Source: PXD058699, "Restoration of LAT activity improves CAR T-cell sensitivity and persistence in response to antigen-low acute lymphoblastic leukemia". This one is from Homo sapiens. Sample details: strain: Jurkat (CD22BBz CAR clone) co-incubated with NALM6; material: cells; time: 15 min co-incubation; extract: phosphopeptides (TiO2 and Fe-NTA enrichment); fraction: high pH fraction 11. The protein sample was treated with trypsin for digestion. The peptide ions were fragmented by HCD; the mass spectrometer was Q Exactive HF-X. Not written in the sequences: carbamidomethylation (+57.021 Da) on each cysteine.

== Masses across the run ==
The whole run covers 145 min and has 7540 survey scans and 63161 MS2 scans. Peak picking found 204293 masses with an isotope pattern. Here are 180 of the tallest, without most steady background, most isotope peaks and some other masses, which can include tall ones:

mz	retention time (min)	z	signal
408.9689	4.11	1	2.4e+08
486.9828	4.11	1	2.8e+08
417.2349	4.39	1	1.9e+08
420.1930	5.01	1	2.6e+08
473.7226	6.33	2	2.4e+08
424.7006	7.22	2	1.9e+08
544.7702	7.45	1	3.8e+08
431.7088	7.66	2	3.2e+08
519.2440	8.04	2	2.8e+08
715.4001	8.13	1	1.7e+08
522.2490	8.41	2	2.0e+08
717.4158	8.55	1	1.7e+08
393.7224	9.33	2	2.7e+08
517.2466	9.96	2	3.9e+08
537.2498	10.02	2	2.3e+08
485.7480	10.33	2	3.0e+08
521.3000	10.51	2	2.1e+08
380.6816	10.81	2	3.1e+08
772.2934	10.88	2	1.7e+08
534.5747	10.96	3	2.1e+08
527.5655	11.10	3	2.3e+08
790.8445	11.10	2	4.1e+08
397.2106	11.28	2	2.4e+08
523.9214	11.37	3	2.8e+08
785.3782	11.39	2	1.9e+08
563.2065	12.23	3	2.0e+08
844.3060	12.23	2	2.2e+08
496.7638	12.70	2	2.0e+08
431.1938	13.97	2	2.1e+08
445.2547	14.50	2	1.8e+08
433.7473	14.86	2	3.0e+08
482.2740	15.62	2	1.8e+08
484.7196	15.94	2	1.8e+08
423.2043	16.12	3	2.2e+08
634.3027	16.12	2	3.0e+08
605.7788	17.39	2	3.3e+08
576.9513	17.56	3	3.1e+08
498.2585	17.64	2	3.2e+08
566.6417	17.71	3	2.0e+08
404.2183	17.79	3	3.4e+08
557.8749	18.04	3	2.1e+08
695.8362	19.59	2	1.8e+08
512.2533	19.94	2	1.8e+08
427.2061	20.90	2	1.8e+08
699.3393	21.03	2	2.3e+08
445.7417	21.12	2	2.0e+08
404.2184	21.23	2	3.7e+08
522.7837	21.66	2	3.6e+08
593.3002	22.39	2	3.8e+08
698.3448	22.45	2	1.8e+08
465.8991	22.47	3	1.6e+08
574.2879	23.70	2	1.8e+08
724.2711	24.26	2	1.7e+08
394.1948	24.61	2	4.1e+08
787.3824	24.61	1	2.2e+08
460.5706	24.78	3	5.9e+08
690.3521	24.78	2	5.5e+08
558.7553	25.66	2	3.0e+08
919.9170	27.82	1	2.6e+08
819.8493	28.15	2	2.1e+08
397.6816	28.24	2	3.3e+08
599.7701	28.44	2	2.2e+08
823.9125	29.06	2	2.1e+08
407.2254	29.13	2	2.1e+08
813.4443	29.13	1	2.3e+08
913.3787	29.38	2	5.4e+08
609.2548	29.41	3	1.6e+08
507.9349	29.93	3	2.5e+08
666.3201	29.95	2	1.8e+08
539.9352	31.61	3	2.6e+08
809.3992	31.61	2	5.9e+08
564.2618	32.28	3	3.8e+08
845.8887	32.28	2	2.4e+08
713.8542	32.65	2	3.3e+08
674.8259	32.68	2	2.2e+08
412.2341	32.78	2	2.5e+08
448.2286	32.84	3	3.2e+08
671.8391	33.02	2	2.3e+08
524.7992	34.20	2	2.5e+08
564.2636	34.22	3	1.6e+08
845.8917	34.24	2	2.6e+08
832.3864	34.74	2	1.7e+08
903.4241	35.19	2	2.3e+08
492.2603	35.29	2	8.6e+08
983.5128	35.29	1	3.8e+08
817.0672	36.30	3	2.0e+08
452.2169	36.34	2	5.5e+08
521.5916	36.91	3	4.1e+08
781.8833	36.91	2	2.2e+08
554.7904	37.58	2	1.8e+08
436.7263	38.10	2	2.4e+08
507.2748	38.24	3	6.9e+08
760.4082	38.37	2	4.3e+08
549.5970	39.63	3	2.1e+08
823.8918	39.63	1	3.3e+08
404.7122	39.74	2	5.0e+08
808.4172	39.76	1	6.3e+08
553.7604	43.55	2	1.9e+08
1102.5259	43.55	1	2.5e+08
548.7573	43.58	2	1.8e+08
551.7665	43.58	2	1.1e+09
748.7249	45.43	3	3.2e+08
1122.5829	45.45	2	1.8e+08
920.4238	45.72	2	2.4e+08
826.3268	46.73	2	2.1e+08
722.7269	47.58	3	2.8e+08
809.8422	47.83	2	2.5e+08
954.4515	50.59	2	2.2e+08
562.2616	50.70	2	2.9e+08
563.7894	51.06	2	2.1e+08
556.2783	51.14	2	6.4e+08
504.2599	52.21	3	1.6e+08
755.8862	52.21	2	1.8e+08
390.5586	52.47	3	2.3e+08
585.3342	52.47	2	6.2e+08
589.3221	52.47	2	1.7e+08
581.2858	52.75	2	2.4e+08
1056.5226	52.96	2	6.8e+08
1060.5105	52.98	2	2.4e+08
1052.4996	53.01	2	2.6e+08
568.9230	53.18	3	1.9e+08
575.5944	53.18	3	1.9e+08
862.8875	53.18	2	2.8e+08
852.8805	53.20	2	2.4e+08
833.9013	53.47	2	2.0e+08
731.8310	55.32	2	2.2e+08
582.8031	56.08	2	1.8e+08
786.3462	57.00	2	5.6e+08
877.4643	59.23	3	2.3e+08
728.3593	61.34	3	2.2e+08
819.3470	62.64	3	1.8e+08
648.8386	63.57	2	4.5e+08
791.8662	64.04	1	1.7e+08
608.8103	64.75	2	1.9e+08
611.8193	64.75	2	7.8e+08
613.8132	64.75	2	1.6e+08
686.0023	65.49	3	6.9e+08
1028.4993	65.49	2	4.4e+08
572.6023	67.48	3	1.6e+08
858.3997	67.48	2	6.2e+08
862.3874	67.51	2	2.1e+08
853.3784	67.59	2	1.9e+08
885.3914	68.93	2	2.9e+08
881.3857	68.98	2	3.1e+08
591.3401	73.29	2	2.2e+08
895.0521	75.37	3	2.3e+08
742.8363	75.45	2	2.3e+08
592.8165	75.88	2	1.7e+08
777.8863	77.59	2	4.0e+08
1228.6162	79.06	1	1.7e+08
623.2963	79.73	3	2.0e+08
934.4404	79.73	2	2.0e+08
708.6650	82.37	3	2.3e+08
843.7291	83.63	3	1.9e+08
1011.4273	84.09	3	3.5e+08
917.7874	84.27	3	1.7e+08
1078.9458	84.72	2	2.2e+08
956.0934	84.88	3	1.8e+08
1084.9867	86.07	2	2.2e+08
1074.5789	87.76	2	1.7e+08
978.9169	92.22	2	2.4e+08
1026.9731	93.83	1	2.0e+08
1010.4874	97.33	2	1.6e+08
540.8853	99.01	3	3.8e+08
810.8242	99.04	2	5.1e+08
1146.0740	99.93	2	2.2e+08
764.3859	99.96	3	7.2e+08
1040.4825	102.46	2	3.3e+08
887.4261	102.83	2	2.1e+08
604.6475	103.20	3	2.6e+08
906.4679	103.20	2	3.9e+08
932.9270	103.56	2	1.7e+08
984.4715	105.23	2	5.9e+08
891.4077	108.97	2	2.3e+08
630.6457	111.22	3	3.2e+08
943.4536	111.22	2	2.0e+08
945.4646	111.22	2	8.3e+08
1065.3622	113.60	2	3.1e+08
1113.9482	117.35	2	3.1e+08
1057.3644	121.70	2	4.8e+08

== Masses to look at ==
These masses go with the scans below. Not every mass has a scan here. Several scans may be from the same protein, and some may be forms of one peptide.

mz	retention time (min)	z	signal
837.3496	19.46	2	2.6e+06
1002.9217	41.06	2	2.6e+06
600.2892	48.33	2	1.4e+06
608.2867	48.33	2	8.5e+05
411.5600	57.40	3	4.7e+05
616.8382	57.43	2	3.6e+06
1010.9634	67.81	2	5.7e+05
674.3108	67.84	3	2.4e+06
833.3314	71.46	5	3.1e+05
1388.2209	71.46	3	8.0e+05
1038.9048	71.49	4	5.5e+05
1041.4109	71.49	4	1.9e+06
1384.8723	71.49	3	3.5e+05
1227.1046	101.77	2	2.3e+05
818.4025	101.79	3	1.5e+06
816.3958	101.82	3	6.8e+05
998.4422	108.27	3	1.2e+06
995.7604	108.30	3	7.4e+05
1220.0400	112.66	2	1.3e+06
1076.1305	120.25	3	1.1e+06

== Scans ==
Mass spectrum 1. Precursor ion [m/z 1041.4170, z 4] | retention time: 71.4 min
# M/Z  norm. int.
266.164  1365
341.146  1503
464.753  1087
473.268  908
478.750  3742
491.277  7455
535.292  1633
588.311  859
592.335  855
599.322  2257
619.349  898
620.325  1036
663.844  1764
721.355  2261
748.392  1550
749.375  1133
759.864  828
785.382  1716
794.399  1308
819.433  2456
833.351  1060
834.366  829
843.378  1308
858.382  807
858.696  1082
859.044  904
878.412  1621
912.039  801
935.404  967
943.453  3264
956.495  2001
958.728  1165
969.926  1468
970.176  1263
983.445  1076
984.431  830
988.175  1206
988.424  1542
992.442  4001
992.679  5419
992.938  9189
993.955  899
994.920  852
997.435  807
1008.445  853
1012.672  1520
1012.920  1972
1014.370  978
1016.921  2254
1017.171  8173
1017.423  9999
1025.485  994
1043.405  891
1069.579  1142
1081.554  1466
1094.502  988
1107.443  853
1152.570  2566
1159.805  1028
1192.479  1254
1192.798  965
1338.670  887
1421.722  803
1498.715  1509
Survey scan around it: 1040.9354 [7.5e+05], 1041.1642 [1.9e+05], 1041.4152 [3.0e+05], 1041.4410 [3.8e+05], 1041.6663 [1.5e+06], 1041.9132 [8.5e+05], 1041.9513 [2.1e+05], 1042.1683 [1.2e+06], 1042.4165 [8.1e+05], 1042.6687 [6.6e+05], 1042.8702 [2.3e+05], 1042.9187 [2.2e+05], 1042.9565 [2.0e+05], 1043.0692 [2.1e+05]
Candidate peptides:
1. LLR[+6.0201]DDEAHLQEDQGEEECFHDCS[+79.9663]AS[+79.9663]FEEEPGADK[+4.0251] - confident
From: Tetratricopeptide repeat protein 1 (TTC1, Q99614)
Matched peaks:
- y2, 266.164
- internal PGAD, 341.146
- y5-H2O, 473.268
- b8^2, 478.750
- y5, 491.277
- b9^2, 535.292
- b10^2, 599.322
- b5, 619.349
- y6, 620.325
- b11^2, 663.844
- b12^2, 721.355
- b6, 748.392
- y7, 749.375
- b13^2, 785.382
- b7, 819.433
- b21^3, 858.382
- y8, 878.412
- b8, 956.495
- y9-NH3, 1008.445
- precursor-H3PO4^4, 1016.921
- precursor-H3PO4^4+i, 1017.171
- precursor-H3PO4^4+2i, 1017.423
- y9, 1025.485
- b9, 1069.579
- y10-H3PO4, 1094.502
- y10, 1192.479

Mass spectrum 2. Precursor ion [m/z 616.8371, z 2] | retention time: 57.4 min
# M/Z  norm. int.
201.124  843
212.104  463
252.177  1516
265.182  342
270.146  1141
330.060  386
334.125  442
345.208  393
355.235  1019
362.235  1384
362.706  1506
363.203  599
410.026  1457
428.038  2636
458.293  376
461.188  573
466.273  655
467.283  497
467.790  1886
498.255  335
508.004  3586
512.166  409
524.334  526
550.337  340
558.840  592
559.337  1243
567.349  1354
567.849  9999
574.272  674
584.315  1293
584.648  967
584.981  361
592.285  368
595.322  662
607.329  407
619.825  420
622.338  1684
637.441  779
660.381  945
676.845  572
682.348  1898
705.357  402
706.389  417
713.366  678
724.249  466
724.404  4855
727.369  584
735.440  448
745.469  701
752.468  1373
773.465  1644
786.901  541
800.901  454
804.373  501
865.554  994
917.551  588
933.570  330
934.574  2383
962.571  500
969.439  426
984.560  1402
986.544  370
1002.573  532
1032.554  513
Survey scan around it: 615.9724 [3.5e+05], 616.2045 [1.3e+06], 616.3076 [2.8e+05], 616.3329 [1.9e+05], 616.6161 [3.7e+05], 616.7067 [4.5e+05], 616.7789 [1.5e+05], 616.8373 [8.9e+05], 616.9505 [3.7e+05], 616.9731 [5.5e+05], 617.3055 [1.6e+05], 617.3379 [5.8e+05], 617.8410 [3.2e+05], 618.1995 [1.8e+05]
Candidate peptides:
1. SIS[+79.9663]LDR[+6.0201]LPNK[+4.0251] - confident
From: Protein MCM10 homolog (MCM10, Q7L590)
Matched peaks:
- b2, 201.124
- internal PN, 212.104
- y2, 265.182
- b3-H3PO4, 270.146
- y3-NH3, 345.208
- y3, 362.235
- y4-NH3, 458.293
- y8-H3PO4^2, 467.790
- b5-H3PO4, 498.255
- y9-H3PO4^2, 524.334
- precursor-H3PO4^2, 567.849
- y5, 637.441
- b6-H3PO4, 660.381
- y6-NH3, 735.440
- y6, 752.468
- b7-H3PO4, 773.465
- y7, 865.554
- y8-H3PO4, 934.574
- b9-H3PO4, 984.560
- y8, 1032.554

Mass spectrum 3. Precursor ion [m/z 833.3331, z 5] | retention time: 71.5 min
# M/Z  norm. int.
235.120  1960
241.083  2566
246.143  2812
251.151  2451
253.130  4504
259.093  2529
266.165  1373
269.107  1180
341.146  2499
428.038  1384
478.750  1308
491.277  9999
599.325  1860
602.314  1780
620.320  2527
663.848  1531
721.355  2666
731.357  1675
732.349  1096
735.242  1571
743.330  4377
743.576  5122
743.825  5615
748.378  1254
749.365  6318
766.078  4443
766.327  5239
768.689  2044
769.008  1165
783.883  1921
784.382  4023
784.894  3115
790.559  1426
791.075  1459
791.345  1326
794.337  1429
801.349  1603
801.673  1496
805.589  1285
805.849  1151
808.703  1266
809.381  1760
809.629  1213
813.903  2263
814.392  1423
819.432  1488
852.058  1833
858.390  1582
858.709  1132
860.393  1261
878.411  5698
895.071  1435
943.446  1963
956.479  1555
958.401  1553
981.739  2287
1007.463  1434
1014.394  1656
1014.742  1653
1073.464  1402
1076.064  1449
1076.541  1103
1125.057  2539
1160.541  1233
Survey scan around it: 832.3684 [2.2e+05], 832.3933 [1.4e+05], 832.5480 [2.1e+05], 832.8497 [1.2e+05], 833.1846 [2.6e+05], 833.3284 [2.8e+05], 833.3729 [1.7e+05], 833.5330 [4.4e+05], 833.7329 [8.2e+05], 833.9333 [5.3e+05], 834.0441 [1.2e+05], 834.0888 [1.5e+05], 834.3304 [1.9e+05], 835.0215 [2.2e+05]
The same neutral mass as scan 1, in a different charge state and at about the same time. Recurring here: that scan's b10^2, b11^2, b12^2, y2, y5, y6, y7 and y8.
Candidate peptides:
1. LLR[+6.0201]DDEAHLQEDQGEEECFHDCS[+79.9663]AS[+79.9663]FEEEPGADK[+4.0251] - fairly confident
From: Tetratricopeptide repeat protein 1 (TTC1, Q99614)
Matched peaks:
- y5^2, 246.143
- y2, 266.165
- internal PGAD, 341.146
- b8^2, 478.750
- y5, 491.277
- b10^2, 599.325
- y6, 620.320
- b11^2, 663.848
- b12^2, 721.355
- y7, 749.365
- b14^2, 813.903
- b7, 819.432
- y8-H2O, 860.393
- y8, 878.411
- b17^2, 1007.463

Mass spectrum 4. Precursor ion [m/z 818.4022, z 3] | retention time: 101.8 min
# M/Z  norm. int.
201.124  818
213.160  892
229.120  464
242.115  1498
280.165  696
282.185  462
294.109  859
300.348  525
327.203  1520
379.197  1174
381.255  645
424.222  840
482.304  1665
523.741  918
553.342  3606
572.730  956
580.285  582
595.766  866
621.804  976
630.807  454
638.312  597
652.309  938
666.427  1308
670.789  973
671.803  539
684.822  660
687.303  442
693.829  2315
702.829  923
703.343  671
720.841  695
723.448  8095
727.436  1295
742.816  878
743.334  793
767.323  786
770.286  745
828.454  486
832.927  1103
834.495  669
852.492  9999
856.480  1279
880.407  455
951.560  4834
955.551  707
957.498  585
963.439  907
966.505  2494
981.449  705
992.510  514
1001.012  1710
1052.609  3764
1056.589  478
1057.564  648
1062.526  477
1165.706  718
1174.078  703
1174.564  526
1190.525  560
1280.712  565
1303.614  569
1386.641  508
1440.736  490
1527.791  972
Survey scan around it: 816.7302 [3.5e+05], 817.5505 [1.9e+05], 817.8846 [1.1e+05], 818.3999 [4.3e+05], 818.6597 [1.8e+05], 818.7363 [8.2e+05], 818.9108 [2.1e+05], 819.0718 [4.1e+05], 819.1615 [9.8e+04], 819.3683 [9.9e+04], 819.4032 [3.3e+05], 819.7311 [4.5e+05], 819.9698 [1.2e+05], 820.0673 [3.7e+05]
Candidate peptides:
1. SGPIS[+79.9663]PGIHSCDLTVEGLATVTR[+6.0201] - confident
From: tRNA-specific adenosine deaminase 1 (ADAT1, Q9BUB4)
Matched peaks:
- internal TV, 201.124
- internal DL, 229.120
- b3, 242.115
- y2, 282.185
- y3, 381.255
- b5-H3PO4, 424.222
- y4, 482.304
- y5, 553.342
- b12-H3PO4^2, 595.766
- b13-H3PO4^2, 652.309
- y6, 666.427
- b14-H3PO4^2, 702.829
- y7, 723.448
- b14-H2O^2, 742.816
- y15^2, 832.927
- y8, 852.492
- y9, 951.560
- y18-H2O^2, 957.498
- y18^2, 966.505
- y19-H3PO4^2, 1001.012
- y10, 1052.609
- y20-H3PO4^2, 1057.564
- b12-H3PO4, 1190.525
- y12, 1280.712
- b13-H3PO4, 1303.614
- y14, 1527.791

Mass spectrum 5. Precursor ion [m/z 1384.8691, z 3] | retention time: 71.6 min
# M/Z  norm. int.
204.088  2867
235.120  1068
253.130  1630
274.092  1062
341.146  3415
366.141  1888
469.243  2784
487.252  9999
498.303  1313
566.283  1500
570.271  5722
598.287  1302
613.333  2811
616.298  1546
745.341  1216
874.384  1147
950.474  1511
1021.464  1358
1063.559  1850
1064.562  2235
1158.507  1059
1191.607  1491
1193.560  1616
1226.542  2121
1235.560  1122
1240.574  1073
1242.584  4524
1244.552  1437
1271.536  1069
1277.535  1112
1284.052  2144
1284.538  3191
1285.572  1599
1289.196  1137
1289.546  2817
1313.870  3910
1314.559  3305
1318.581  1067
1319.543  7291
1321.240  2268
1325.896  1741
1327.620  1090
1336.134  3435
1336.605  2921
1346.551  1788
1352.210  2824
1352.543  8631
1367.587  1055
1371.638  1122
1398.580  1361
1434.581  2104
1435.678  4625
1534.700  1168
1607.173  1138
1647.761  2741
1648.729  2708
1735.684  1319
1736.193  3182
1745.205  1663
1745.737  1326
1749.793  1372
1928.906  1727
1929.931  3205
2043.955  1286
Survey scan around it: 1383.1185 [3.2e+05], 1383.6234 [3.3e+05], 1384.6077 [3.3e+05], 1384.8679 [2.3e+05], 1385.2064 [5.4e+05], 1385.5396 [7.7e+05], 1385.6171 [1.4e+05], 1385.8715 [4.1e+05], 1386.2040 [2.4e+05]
Candidate peptides:
1. LLRDDEAHLQEDQGEEECFHDCS[+79.9663]AS[+79.9663]FEEEPGADK - fairly confident
From: Tetratricopeptide repeat protein 1 (TTC1, Q99614)
Matched peaks:
- y5-H2O^2, 235.120
- internal PGAD, 341.146
- y5-H2O, 469.243
- y5, 487.252
- b4, 498.303
- y6-H2O, 598.287
- b5, 613.333
- y6, 616.298
- y7, 745.341
- y8, 874.384
- b8, 950.474
- y9, 1021.464
- b9, 1063.559
- b9+i, 1064.562
- b10, 1191.607
- b20^2, 1226.542
- b21^2, 1284.052
- precursor-H3PO4^3, 1352.210
- precursor-H3PO4^3+i, 1352.543
- b23-H3PO4^2, 1398.580
- b12, 1435.678
- b15, 1749.793

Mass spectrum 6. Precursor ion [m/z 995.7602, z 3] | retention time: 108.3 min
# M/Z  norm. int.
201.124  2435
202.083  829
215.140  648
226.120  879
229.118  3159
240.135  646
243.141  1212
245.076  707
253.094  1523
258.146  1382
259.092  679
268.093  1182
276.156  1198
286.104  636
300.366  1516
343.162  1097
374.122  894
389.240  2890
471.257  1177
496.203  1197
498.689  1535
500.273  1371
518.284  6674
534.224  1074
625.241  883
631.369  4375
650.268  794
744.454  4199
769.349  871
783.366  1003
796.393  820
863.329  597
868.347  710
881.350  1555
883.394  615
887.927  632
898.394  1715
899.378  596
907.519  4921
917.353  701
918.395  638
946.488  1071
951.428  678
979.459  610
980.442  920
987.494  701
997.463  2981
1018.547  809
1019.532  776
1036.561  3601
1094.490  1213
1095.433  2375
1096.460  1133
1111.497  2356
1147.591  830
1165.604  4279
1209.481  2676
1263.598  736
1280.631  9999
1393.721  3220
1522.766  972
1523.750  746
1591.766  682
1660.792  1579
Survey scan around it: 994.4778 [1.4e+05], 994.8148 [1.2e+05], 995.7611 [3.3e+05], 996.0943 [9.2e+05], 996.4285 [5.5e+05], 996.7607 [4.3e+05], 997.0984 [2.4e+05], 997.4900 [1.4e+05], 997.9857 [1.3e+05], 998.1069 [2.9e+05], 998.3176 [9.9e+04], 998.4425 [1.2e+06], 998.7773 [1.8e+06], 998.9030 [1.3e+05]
Candidate peptides:
1. VENKS[+79.9663]NEDVNSS[+79.9663]ELDEEYLIELEK - fairly confident
2. VENKS[+79.9663]NEDVNS[+79.9663]SELDEEYLIELEK - doubtful
The doubt is over which residue is modified.
From: Tetratricopeptide repeat protein 1 (TTC1, Q99614)
Matched peaks (first sequence):
- a2, 201.124
- internal NS, 202.083
- b2, 229.118
- internal ED, 245.076
- y2-H2O, 258.146
- internal EE, 259.092
- y2, 276.156
- b3, 343.162
- internal DEE, 374.122
- y3, 389.240
- b4, 471.257
- b8^2, 498.689
- y4-H2O, 500.273
- y4, 518.284
- y5, 631.369
- y6, 744.454
- b7-H3PO4, 783.366
- y13-H3PO4^2, 796.393
- b7-H2O, 863.329
- b7, 881.350
- b8-H3PO4, 898.394
- y7, 907.519
- b9-H3PO4, 997.463
- y8-H2O, 1018.547
- y8-NH3, 1019.532
- y8, 1036.561
- b9, 1095.433
- b10-H3PO4, 1111.497
- y9-H2O, 1147.591
- y9, 1165.604
- b10, 1209.481
- y10-NH3, 1263.598
- y10, 1280.631
- y11, 1393.721
- y12, 1522.766
- y13-H3PO4, 1591.766

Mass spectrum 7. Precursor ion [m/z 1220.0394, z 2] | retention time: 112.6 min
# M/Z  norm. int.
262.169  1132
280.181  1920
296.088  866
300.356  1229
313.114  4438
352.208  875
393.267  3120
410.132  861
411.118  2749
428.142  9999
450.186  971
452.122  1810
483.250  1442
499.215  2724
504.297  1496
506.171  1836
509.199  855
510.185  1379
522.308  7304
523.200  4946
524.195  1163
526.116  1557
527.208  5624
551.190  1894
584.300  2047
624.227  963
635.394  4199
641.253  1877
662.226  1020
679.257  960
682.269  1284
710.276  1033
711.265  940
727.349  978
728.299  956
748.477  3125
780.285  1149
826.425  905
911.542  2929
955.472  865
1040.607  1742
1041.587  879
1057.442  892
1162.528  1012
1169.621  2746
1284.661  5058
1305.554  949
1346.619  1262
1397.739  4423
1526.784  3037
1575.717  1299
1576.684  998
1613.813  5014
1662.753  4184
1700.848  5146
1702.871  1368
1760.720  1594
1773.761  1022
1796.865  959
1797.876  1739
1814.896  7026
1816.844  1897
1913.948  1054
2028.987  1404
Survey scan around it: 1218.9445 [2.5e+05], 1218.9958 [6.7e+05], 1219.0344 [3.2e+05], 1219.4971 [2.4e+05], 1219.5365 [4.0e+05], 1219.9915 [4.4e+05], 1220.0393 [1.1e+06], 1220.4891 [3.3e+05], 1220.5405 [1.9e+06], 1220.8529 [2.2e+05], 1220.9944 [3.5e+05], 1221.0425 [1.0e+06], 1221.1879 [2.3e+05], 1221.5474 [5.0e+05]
Candidate peptides:
1. S[+79.9663]NEDVNSSELDEEYLIELEK[+4.0251] - confident
From: Tetratricopeptide repeat protein 1 (TTC1, Q99614)
Matched peaks:
- y2-H2O, 262.169
- y2, 280.181
- b3-H3PO4, 313.114
- y3, 393.267
- b4-H3PO4, 428.142
- y4-H2O, 504.297
- y4, 522.308
- b4, 526.116
- b5-H3PO4, 527.208
- y5, 635.394
- b6-H3PO4, 641.253
- y6, 748.477
- y7, 911.542
- b10-H3PO4, 1057.442
- y9, 1169.621
- y10, 1284.661
- y11, 1397.739
- y12, 1526.784
- y13, 1613.813
- y14, 1700.848
- y15-H2O, 1796.865
- y15-NH3, 1797.876
- y15, 1814.896
- y16, 1913.948
- y17, 2028.987

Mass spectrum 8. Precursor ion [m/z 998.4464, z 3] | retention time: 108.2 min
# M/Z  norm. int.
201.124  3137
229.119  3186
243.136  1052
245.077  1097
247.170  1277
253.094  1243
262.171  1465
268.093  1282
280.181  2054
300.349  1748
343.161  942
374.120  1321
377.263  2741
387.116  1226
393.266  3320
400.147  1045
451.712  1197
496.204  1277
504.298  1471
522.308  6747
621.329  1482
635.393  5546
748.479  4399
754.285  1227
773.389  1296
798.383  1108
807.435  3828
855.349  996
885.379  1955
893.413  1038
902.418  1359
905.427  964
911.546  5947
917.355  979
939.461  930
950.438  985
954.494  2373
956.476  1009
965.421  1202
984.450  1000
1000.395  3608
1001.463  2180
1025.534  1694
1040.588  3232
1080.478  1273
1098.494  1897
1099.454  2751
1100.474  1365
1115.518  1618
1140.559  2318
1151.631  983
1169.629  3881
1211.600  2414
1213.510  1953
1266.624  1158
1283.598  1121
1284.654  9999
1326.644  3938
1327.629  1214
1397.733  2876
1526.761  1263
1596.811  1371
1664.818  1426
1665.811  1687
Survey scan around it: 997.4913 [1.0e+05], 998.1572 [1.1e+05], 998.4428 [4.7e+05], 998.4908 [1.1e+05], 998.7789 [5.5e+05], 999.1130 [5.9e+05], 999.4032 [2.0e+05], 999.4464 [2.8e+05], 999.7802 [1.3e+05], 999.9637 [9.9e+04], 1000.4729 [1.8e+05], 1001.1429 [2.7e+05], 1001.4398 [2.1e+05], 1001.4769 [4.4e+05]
Compared with scan 7, this peptide measures about 554.25 Da heavier. Recurring here: that scan's y4, y5, y6, y7, y9, y10, y11 and y12.
Candidate peptides:
1. VENK[+4.0251]S[+79.9663]NEDVNSS[+79.9663]ELDEEYLIELEK[+4.0251] - leaning
2. VENK[+4.0251]S[+79.9663]NEDVNS[+79.9663]SELDEEYLIELEK[+4.0251] - doubtful
The doubt is over which residue is modified.
From: Tetratricopeptide repeat protein 1 (TTC1, Q99614)
Matched peaks (first sequence):
- a2, 201.124
- b2, 229.119
- internal EL, 243.136
- internal ED, 245.077
- internal NK[+4.0251], 247.170
- y2-H2O, 262.171
- y2, 280.181
- b3, 343.161
- internal DEE, 374.120
- y3, 393.266
- b8-H3PO4^2, 451.712
- y4-H2O, 504.298
- y4, 522.308
- y5, 635.393
- y6, 748.479
- b14^2, 855.349
- b7, 885.379
- b8-H3PO4, 902.418
- y7, 911.546
- y23^3, 965.421
- b8, 1000.395
- y8, 1040.588
- b9, 1099.454
- b10-H3PO4, 1115.518
- y9-H2O, 1151.631
- y9, 1169.629
- b10, 1213.510
- y10, 1284.654
- y11, 1397.733
- y12, 1526.761

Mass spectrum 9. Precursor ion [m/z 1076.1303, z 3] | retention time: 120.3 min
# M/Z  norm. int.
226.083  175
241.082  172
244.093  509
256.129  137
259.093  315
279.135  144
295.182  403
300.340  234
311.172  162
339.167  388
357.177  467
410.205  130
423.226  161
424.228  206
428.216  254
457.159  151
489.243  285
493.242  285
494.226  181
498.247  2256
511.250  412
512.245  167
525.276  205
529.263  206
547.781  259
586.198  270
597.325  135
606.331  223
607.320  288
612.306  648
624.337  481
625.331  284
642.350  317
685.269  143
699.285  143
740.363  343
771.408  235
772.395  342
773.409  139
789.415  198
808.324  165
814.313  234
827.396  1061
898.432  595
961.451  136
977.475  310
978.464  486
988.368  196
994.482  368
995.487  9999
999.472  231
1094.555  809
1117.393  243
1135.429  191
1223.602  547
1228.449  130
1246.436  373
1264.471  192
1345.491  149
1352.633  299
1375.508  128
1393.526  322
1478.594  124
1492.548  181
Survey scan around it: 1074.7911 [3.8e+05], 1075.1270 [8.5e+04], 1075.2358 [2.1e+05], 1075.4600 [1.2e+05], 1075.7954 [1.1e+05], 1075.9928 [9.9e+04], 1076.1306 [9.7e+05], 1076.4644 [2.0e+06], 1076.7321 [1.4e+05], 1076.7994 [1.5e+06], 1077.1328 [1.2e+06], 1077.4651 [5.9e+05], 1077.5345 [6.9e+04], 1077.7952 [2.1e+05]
Candidate peptides:
1. ENLATLFGDMEDLT[+79.9663]DEEEVPASQSTENR[+6.0201] - confident
From: Protein MCM10 homolog (MCM10, Q7L590)
Matched peaks:
- b2-H2O, 226.083
- internal EE-H2O, 241.082
- b2, 244.093
- internal PAS, 256.129
- internal EE, 259.093
- y2, 295.182
- b3-H2O, 339.167
- b3, 357.177
- b4-H2O, 410.205
- y3, 424.228
- b4, 428.216
- y9-H2O^2, 489.243
- y9^2, 498.247
- b5-H2O, 511.250
- y4, 525.276
- b5, 529.263
- y10^2, 547.781
- y5, 612.306
- b6-H2O, 624.337
- b6, 642.350
- y6, 740.363
- b7-H2O, 771.408
- b7-NH3, 772.395
- b7, 789.415
- y7, 827.396
- y8, 898.432
- y9-H2O, 977.475
- y9-NH3, 978.464
- y9, 995.487
- y10, 1094.555
- y11, 1223.602
- y12, 1352.633

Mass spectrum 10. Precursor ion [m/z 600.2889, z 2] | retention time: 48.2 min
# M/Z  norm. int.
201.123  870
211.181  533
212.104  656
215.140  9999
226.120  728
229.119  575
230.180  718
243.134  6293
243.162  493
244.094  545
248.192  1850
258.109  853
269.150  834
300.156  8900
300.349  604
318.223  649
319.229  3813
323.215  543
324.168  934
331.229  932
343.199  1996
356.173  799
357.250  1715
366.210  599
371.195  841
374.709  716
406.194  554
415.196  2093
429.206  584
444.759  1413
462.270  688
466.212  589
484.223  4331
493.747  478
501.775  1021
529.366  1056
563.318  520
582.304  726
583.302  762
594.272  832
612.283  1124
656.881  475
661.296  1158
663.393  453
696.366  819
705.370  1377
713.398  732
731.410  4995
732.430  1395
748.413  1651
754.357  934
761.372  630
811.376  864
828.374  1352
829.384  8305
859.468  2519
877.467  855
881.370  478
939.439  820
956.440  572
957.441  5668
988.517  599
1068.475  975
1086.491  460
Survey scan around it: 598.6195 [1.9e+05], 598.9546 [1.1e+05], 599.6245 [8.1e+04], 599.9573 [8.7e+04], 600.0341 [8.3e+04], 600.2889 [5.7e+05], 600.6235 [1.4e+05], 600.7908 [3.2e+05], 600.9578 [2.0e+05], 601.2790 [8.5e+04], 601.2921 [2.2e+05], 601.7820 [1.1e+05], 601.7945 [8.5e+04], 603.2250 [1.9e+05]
Candidate peptides:
1. LEGAPATMT[+79.9663]PK[+4.0251] - confident
From: Protein MCM10 homolog (MCM10, Q7L590)
Matched peaks:
- a2, 215.140
- internal GAP, 226.120
- y2-H2O, 230.180
- b2, 243.134
- y2, 248.192
- internal EGA, 258.109
- b3, 300.156
- y3-H3PO4, 331.229
- a4, 343.199
- y7-H3PO4^2, 366.210
- b4, 371.195
- y7-H2O^2, 406.194
- y7^2, 415.196
- y3, 429.206
- y4-H3PO4, 462.270
- y5-H3PO4, 563.318
- y5, 661.296
- y7-H3PO4, 731.410
- y7-H2O, 811.376
- y7, 829.384
- y9-H3PO4, 859.468
- y9-H2O, 939.439
- y9, 957.441
- y10-H3PO4, 988.517
- y10-H2O, 1068.475
- y10, 1086.491

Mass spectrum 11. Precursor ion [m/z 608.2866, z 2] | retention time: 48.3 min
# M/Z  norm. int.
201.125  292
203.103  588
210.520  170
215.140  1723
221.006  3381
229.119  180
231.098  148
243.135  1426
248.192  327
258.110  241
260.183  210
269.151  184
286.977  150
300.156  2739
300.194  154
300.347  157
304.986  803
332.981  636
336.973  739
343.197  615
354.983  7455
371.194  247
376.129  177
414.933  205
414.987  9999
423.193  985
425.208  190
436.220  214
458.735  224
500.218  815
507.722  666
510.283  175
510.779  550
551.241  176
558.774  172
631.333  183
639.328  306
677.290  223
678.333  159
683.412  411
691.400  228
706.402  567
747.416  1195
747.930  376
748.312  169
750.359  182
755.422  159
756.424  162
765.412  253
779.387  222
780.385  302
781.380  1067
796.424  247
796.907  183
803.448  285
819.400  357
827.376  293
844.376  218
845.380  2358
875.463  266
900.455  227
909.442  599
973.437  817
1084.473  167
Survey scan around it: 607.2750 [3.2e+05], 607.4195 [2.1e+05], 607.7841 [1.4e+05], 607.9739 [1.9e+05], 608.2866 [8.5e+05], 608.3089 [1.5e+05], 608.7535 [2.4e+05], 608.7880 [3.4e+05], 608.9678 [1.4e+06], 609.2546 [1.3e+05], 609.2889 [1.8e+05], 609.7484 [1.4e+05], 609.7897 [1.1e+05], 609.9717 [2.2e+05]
Compared with scan 10, the neutral mass is about 16.00 Da heavier. Recurring here: that scan's b2, b3, b4 and y2. Shifted by that mass, divided by the ion's charge: that scan's y5 to 677.290, y7 to 845.380, y7^2 to 423.193, y9 to 973.437.
Candidate peptides:
1. LEGAPATM[+15.9949]T[+79.9663]PK[+4.0251] - leaning
2. LEGAPAT[+79.9663]M[+15.9949]TPK[+4.0251] - doubtful
The doubt is over which residue is modified.
From: Protein MCM10 homolog (MCM10, Q7L590)
Matched peaks (first sequence):
- a2, 215.140
- b2, 243.135
- y2, 248.192
- internal EGA, 258.110
- b3, 300.156
- a4, 343.197
- b4, 371.194
- y7^2, 423.193
- y5, 677.290
- y7-CH4SO, 781.380
- y7-H2O, 827.376
- y7, 845.380
- y9-H3PO4, 875.463
- y9-CH4SO, 909.442
- y9, 973.437
- y10-H2O, 1084.473

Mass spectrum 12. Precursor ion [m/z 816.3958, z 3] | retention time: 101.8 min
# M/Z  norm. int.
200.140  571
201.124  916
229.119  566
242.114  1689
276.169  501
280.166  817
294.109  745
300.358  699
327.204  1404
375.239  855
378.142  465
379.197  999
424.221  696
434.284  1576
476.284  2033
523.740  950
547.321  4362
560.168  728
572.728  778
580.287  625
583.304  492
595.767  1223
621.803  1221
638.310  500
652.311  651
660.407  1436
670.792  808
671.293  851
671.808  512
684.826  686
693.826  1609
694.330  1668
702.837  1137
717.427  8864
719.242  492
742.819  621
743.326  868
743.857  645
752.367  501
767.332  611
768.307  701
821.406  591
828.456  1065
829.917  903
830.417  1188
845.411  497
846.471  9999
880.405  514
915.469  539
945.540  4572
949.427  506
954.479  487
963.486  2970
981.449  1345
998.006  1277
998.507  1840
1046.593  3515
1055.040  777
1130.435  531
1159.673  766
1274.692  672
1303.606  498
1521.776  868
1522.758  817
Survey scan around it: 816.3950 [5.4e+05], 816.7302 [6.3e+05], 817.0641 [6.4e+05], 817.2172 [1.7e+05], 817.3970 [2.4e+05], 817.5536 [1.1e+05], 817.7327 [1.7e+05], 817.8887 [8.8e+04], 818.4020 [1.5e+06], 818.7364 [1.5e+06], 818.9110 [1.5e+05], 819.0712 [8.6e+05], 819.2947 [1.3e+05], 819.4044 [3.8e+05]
Relative to scan 4, this peptide measures about 6.02 Da lighter. Shared peaks include scan 4's b3. Shifted by that mass: that scan's y2 to 276.169, y3 to 375.239, y4 to 476.284, y5 to 547.321, y6 to 660.407.
Candidate peptides:
1. SGPIS[+79.9663]PGIHSCDLTVEGLATVTR - confident
From: tRNA-specific adenosine deaminase 1 (ADAT1, Q9BUB4)
Matched peaks:
- internal TV, 201.124
- internal DL, 229.119
- b3, 242.114
- y2, 276.169
- y3, 375.239
- internal PIS[+79.9663], 378.142
- b5-H3PO4, 424.221
- y4, 476.284
- y5, 547.321
- b12-H3PO4^2, 595.767
- b13-H3PO4^2, 652.311
- y6, 660.407
- b14-H3PO4^2, 702.837
- y7, 717.427
- b14-H2O^2, 742.819
- b14-H2O^2+i, 743.326
- b15-H3PO4^2, 752.367
- y15-NH3^2, 821.406
- y8-H2O, 828.456
- y15^2, 829.917
- y15^2+i, 830.417
- y8, 846.471
- b10-H3PO4, 915.469
- y9, 945.540
- y18^2, 963.486
- y19-H3PO4^2, 998.006
- y19-H3PO4^2+i, 998.507
- y10, 1046.593
- y11, 1159.673
- y12, 1274.692
- b13-H3PO4, 1303.606
- y14, 1521.776

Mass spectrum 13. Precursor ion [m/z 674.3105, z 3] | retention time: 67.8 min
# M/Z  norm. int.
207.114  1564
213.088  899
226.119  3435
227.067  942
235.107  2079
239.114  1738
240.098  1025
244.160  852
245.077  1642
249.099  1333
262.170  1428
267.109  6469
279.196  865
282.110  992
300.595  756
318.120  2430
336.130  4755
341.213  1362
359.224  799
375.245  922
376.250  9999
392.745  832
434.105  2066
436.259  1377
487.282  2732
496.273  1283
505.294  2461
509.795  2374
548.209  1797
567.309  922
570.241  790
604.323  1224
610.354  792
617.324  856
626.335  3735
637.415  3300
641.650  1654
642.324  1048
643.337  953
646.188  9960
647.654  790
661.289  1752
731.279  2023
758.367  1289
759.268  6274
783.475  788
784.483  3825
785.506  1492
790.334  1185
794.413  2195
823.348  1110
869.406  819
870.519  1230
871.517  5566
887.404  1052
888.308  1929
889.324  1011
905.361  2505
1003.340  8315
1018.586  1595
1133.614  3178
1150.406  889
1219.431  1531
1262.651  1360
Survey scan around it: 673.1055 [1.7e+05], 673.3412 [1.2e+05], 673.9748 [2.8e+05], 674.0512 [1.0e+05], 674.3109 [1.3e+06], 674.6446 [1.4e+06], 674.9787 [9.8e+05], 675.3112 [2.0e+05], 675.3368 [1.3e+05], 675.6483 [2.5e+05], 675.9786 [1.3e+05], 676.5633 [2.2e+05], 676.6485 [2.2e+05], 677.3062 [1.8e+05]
Candidate peptides:
1. HES[+79.9663]PDIEDFSFK[+4.0251]EPQK[+4.0251] - confident
From: Zinc finger protein 160 (ZNF160, Q9HCG1)
Matched peaks:
- internal FS-CO, 207.114
- internal PD, 213.088
- internal PQ, 226.119
- internal ED-H2O, 227.067
- internal FS, 235.107
- a2, 239.114
- internal ED, 245.077
- b2-H2O, 249.099
- y2-NH3, 262.170
- b2, 267.109
- y2, 279.196
- b3-H3PO4, 336.130
- y3-NH3, 359.224
- y3, 376.250
- y6^2, 392.745
- b3, 434.105
- y7^2, 436.259
- y4-H2O, 487.282
- internal SFK[+4.0251]E, 496.273
- y4, 505.294
- y8^2, 509.795
- b5-H3PO4, 548.209
- y9^2, 567.309
- b10-H3PO4^2, 570.241
- y5, 637.415
- precursor-H3PO4^3, 641.650
- b5, 646.188
- b6-H3PO4, 661.289
- a6, 731.279
- b6, 759.268
- y6, 784.483
- b7-H3PO4, 790.334
- y13^2, 794.413
- b13^2, 823.348
- y14-NH3^2, 869.406
- y7, 871.517
- b7, 888.308
- b8-H3PO4, 905.361
- b8, 1003.340
- y8, 1018.586
- y9, 1133.614
- b9, 1150.406
- b10-H2O, 1219.431
- y10, 1262.651

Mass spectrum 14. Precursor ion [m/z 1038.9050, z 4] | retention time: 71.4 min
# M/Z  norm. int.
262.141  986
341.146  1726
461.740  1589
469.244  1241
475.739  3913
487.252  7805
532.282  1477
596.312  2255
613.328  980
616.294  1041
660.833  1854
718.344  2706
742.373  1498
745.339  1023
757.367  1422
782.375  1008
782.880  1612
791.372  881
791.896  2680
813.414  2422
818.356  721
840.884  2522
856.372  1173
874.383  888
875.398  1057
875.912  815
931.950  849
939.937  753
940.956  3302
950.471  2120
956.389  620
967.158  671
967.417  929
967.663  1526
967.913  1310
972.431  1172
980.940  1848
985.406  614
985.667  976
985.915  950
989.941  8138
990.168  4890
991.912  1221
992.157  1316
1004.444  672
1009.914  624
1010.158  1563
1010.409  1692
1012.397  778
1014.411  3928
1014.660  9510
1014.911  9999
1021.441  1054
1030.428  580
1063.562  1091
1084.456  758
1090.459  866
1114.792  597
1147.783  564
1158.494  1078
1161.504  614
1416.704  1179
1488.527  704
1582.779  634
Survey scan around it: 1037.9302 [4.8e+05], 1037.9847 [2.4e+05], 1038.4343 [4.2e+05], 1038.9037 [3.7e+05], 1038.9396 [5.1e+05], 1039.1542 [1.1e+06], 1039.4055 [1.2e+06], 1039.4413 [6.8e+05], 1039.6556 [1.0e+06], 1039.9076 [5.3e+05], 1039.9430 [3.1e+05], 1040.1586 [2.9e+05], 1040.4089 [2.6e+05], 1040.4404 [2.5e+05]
The same neutral mass as scan 5, at another charge and at about the same time. The peaks in common include that scan's b5, b8, b9, y5, y6, y7 and y8.
Candidate peptides:
1. LLRDDEAHLQEDQGEEECFHDCS[+79.9663]AS[+79.9663]FEEEPGADK - confident
From: Tetratricopeptide repeat protein 1 (TTC1, Q99614)
Matched peaks:
- y2, 262.141
- internal PGAD, 341.146
- y5-H2O, 469.244
- b8^2, 475.739
- y5, 487.252
- b9^2, 532.282
- b10^2, 596.312
- b5, 613.328
- y6, 616.294
- b11^2, 660.833
- b12^2, 718.344
- b6, 742.373
- y7, 745.339
- b13^2, 782.375
- b13^2+i, 782.880
- b7, 813.414
- b21^3, 856.372
- y8, 874.383
- b15^2, 875.398
- b16^2, 939.937
- b8, 950.471
- b17^2, 1004.444
- precursor-H3PO4^4, 1014.411
- precursor-H3PO4^4+i, 1014.660
- precursor-H3PO4^4+2i, 1014.911
- y9, 1021.441
- b9, 1063.562
- b18^2, 1084.456
- y10-H3PO4, 1090.459
- y11-H3PO4, 1161.504
- y13-H3PO4, 1488.527

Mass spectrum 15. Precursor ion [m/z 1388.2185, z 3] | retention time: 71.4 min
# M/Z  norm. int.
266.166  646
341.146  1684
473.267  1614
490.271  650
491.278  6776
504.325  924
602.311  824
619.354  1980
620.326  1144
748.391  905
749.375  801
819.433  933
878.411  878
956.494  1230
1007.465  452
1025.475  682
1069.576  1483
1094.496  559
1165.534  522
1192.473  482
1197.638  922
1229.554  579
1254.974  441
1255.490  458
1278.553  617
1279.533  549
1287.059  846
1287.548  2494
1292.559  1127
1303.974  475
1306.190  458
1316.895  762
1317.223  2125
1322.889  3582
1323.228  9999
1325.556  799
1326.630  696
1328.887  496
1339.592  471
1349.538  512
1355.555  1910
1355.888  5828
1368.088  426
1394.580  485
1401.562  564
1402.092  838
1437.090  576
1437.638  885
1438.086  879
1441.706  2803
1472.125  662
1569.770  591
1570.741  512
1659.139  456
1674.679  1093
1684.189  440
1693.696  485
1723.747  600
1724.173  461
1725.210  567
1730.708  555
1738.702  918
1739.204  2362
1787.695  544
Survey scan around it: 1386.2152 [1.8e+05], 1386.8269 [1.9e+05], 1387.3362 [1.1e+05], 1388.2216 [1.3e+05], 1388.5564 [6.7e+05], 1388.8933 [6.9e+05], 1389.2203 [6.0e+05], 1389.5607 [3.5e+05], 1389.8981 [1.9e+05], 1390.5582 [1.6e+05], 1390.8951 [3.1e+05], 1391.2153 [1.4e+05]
The same neutral mass as scan 3, at another charge and at about the same time. The peaks in common include scan 3's b7, b17^2, y2, y5, y6, y7 and y8.
Candidate peptides:
1. LLR[+6.0201]DDEAHLQEDQGEEECFHDCS[+79.9663]AS[+79.9663]FEEEPGADK[+4.0251] - confident
From: Tetratricopeptide repeat protein 1 (TTC1, Q99614)
Matched peaks:
- y2, 266.166
- internal PGAD, 341.146
- y5-H2O, 473.267
- y5, 491.278
- b4, 504.325
- y6-H2O, 602.311
- b5, 619.354
- y6, 620.326
- b6, 748.391
- y7, 749.375
- b7, 819.433
- y8, 878.411
- b8, 956.494
- b17^2, 1007.465
- y9, 1025.475
- b9, 1069.576
- y10-H3PO4, 1094.496
- y11-H3PO4, 1165.534
- y10, 1192.473
- b10, 1197.638
- b20^2, 1229.554
- b21-NH3^2, 1278.553
- b21^2, 1287.059
- precursor-H3PO4^3, 1355.555
- precursor-H3PO4^3+i, 1355.888
- b24-H3PO4^2, 1437.090
- b12, 1441.706
- b13, 1569.770
- y28-H3PO4^2, 1659.139
- b29-H3PO4^2, 1787.695

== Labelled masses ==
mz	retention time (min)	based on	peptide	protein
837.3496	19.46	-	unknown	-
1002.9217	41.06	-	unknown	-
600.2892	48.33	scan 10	LEGAPATMT[+79.9663]PK[+4.0251]	MCM10
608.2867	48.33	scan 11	LEGAPATM[+15.9949]T[+79.9663]PK[+4.0251] (site uncertain)	MCM10
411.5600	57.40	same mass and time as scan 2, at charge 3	SIS[+79.9663]LDR[+6.0201]LPNK[+4.0251]	MCM10
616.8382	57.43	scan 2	SIS[+79.9663]LDR[+6.0201]LPNK[+4.0251]	MCM10
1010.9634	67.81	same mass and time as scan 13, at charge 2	HES[+79.9663]PDIEDFSFK[+4.0251]EPQK[+4.0251]	ZNF160
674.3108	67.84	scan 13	HES[+79.9663]PDIEDFSFK[+4.0251]EPQK[+4.0251]	ZNF160
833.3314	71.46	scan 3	LLR[+6.0201]DDEAHLQEDQGEEECFHDCS[+79.9663]AS[+79.9663]FEEEPGADK[+4.0251]	TTC1
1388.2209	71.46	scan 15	LLR[+6.0201]DDEAHLQEDQGEEECFHDCS[+79.9663]AS[+79.9663]FEEEPGADK[+4.0251]	TTC1
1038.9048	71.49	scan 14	LLRDDEAHLQEDQGEEECFHDCS[+79.9663]AS[+79.9663]FEEEPGADK	TTC1
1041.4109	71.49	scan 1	LLR[+6.0201]DDEAHLQEDQGEEECFHDCS[+79.9663]AS[+79.9663]FEEEPGADK[+4.0251]	TTC1
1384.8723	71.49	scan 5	LLRDDEAHLQEDQGEEECFHDCS[+79.9663]AS[+79.9663]FEEEPGADK	TTC1
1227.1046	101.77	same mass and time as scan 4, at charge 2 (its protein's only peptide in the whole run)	SGPIS[+79.9663]PGIHSCDLTVEGLATVTR[+6.0201]	ADAT1 (rests on one peptide)
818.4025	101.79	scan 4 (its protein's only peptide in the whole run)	SGPIS[+79.9663]PGIHSCDLTVEGLATVTR[+6.0201]	ADAT1 (rests on one peptide)
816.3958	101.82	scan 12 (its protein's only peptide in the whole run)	SGPIS[+79.9663]PGIHSCDLTVEGLATVTR	ADAT1 (rests on one peptide)
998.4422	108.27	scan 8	VENK[+4.0251]S[+79.9663]NEDVNSS[+79.9663]ELDEEYLIELEK[+4.0251] (site uncertain)	TTC1
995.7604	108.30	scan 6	VENKS[+79.9663]NEDVNSS[+79.9663]ELDEEYLIELEK (site uncertain)	TTC1
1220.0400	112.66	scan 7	S[+79.9663]NEDVNSSELDEEYLIELEK[+4.0251]	TTC1
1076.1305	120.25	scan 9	ENLATLFGDMEDLT[+79.9663]DEEEVPASQSTENR[+6.0201]	MCM10

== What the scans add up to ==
- Scans 1, 3, 5, 6, 7, 8, 14 and 15: 3 peptides of Tetratricopeptide repeat protein 1 (TTC1, Q99614). These scans cover residues 45-102 of its 292 residues.
- Scans 2, 9, 10 and 11: 3 peptides of Protein MCM10 homolog (MCM10, Q7L590). These scans cover residues 72-99, 617-627 and 822-831 of its 875 residues.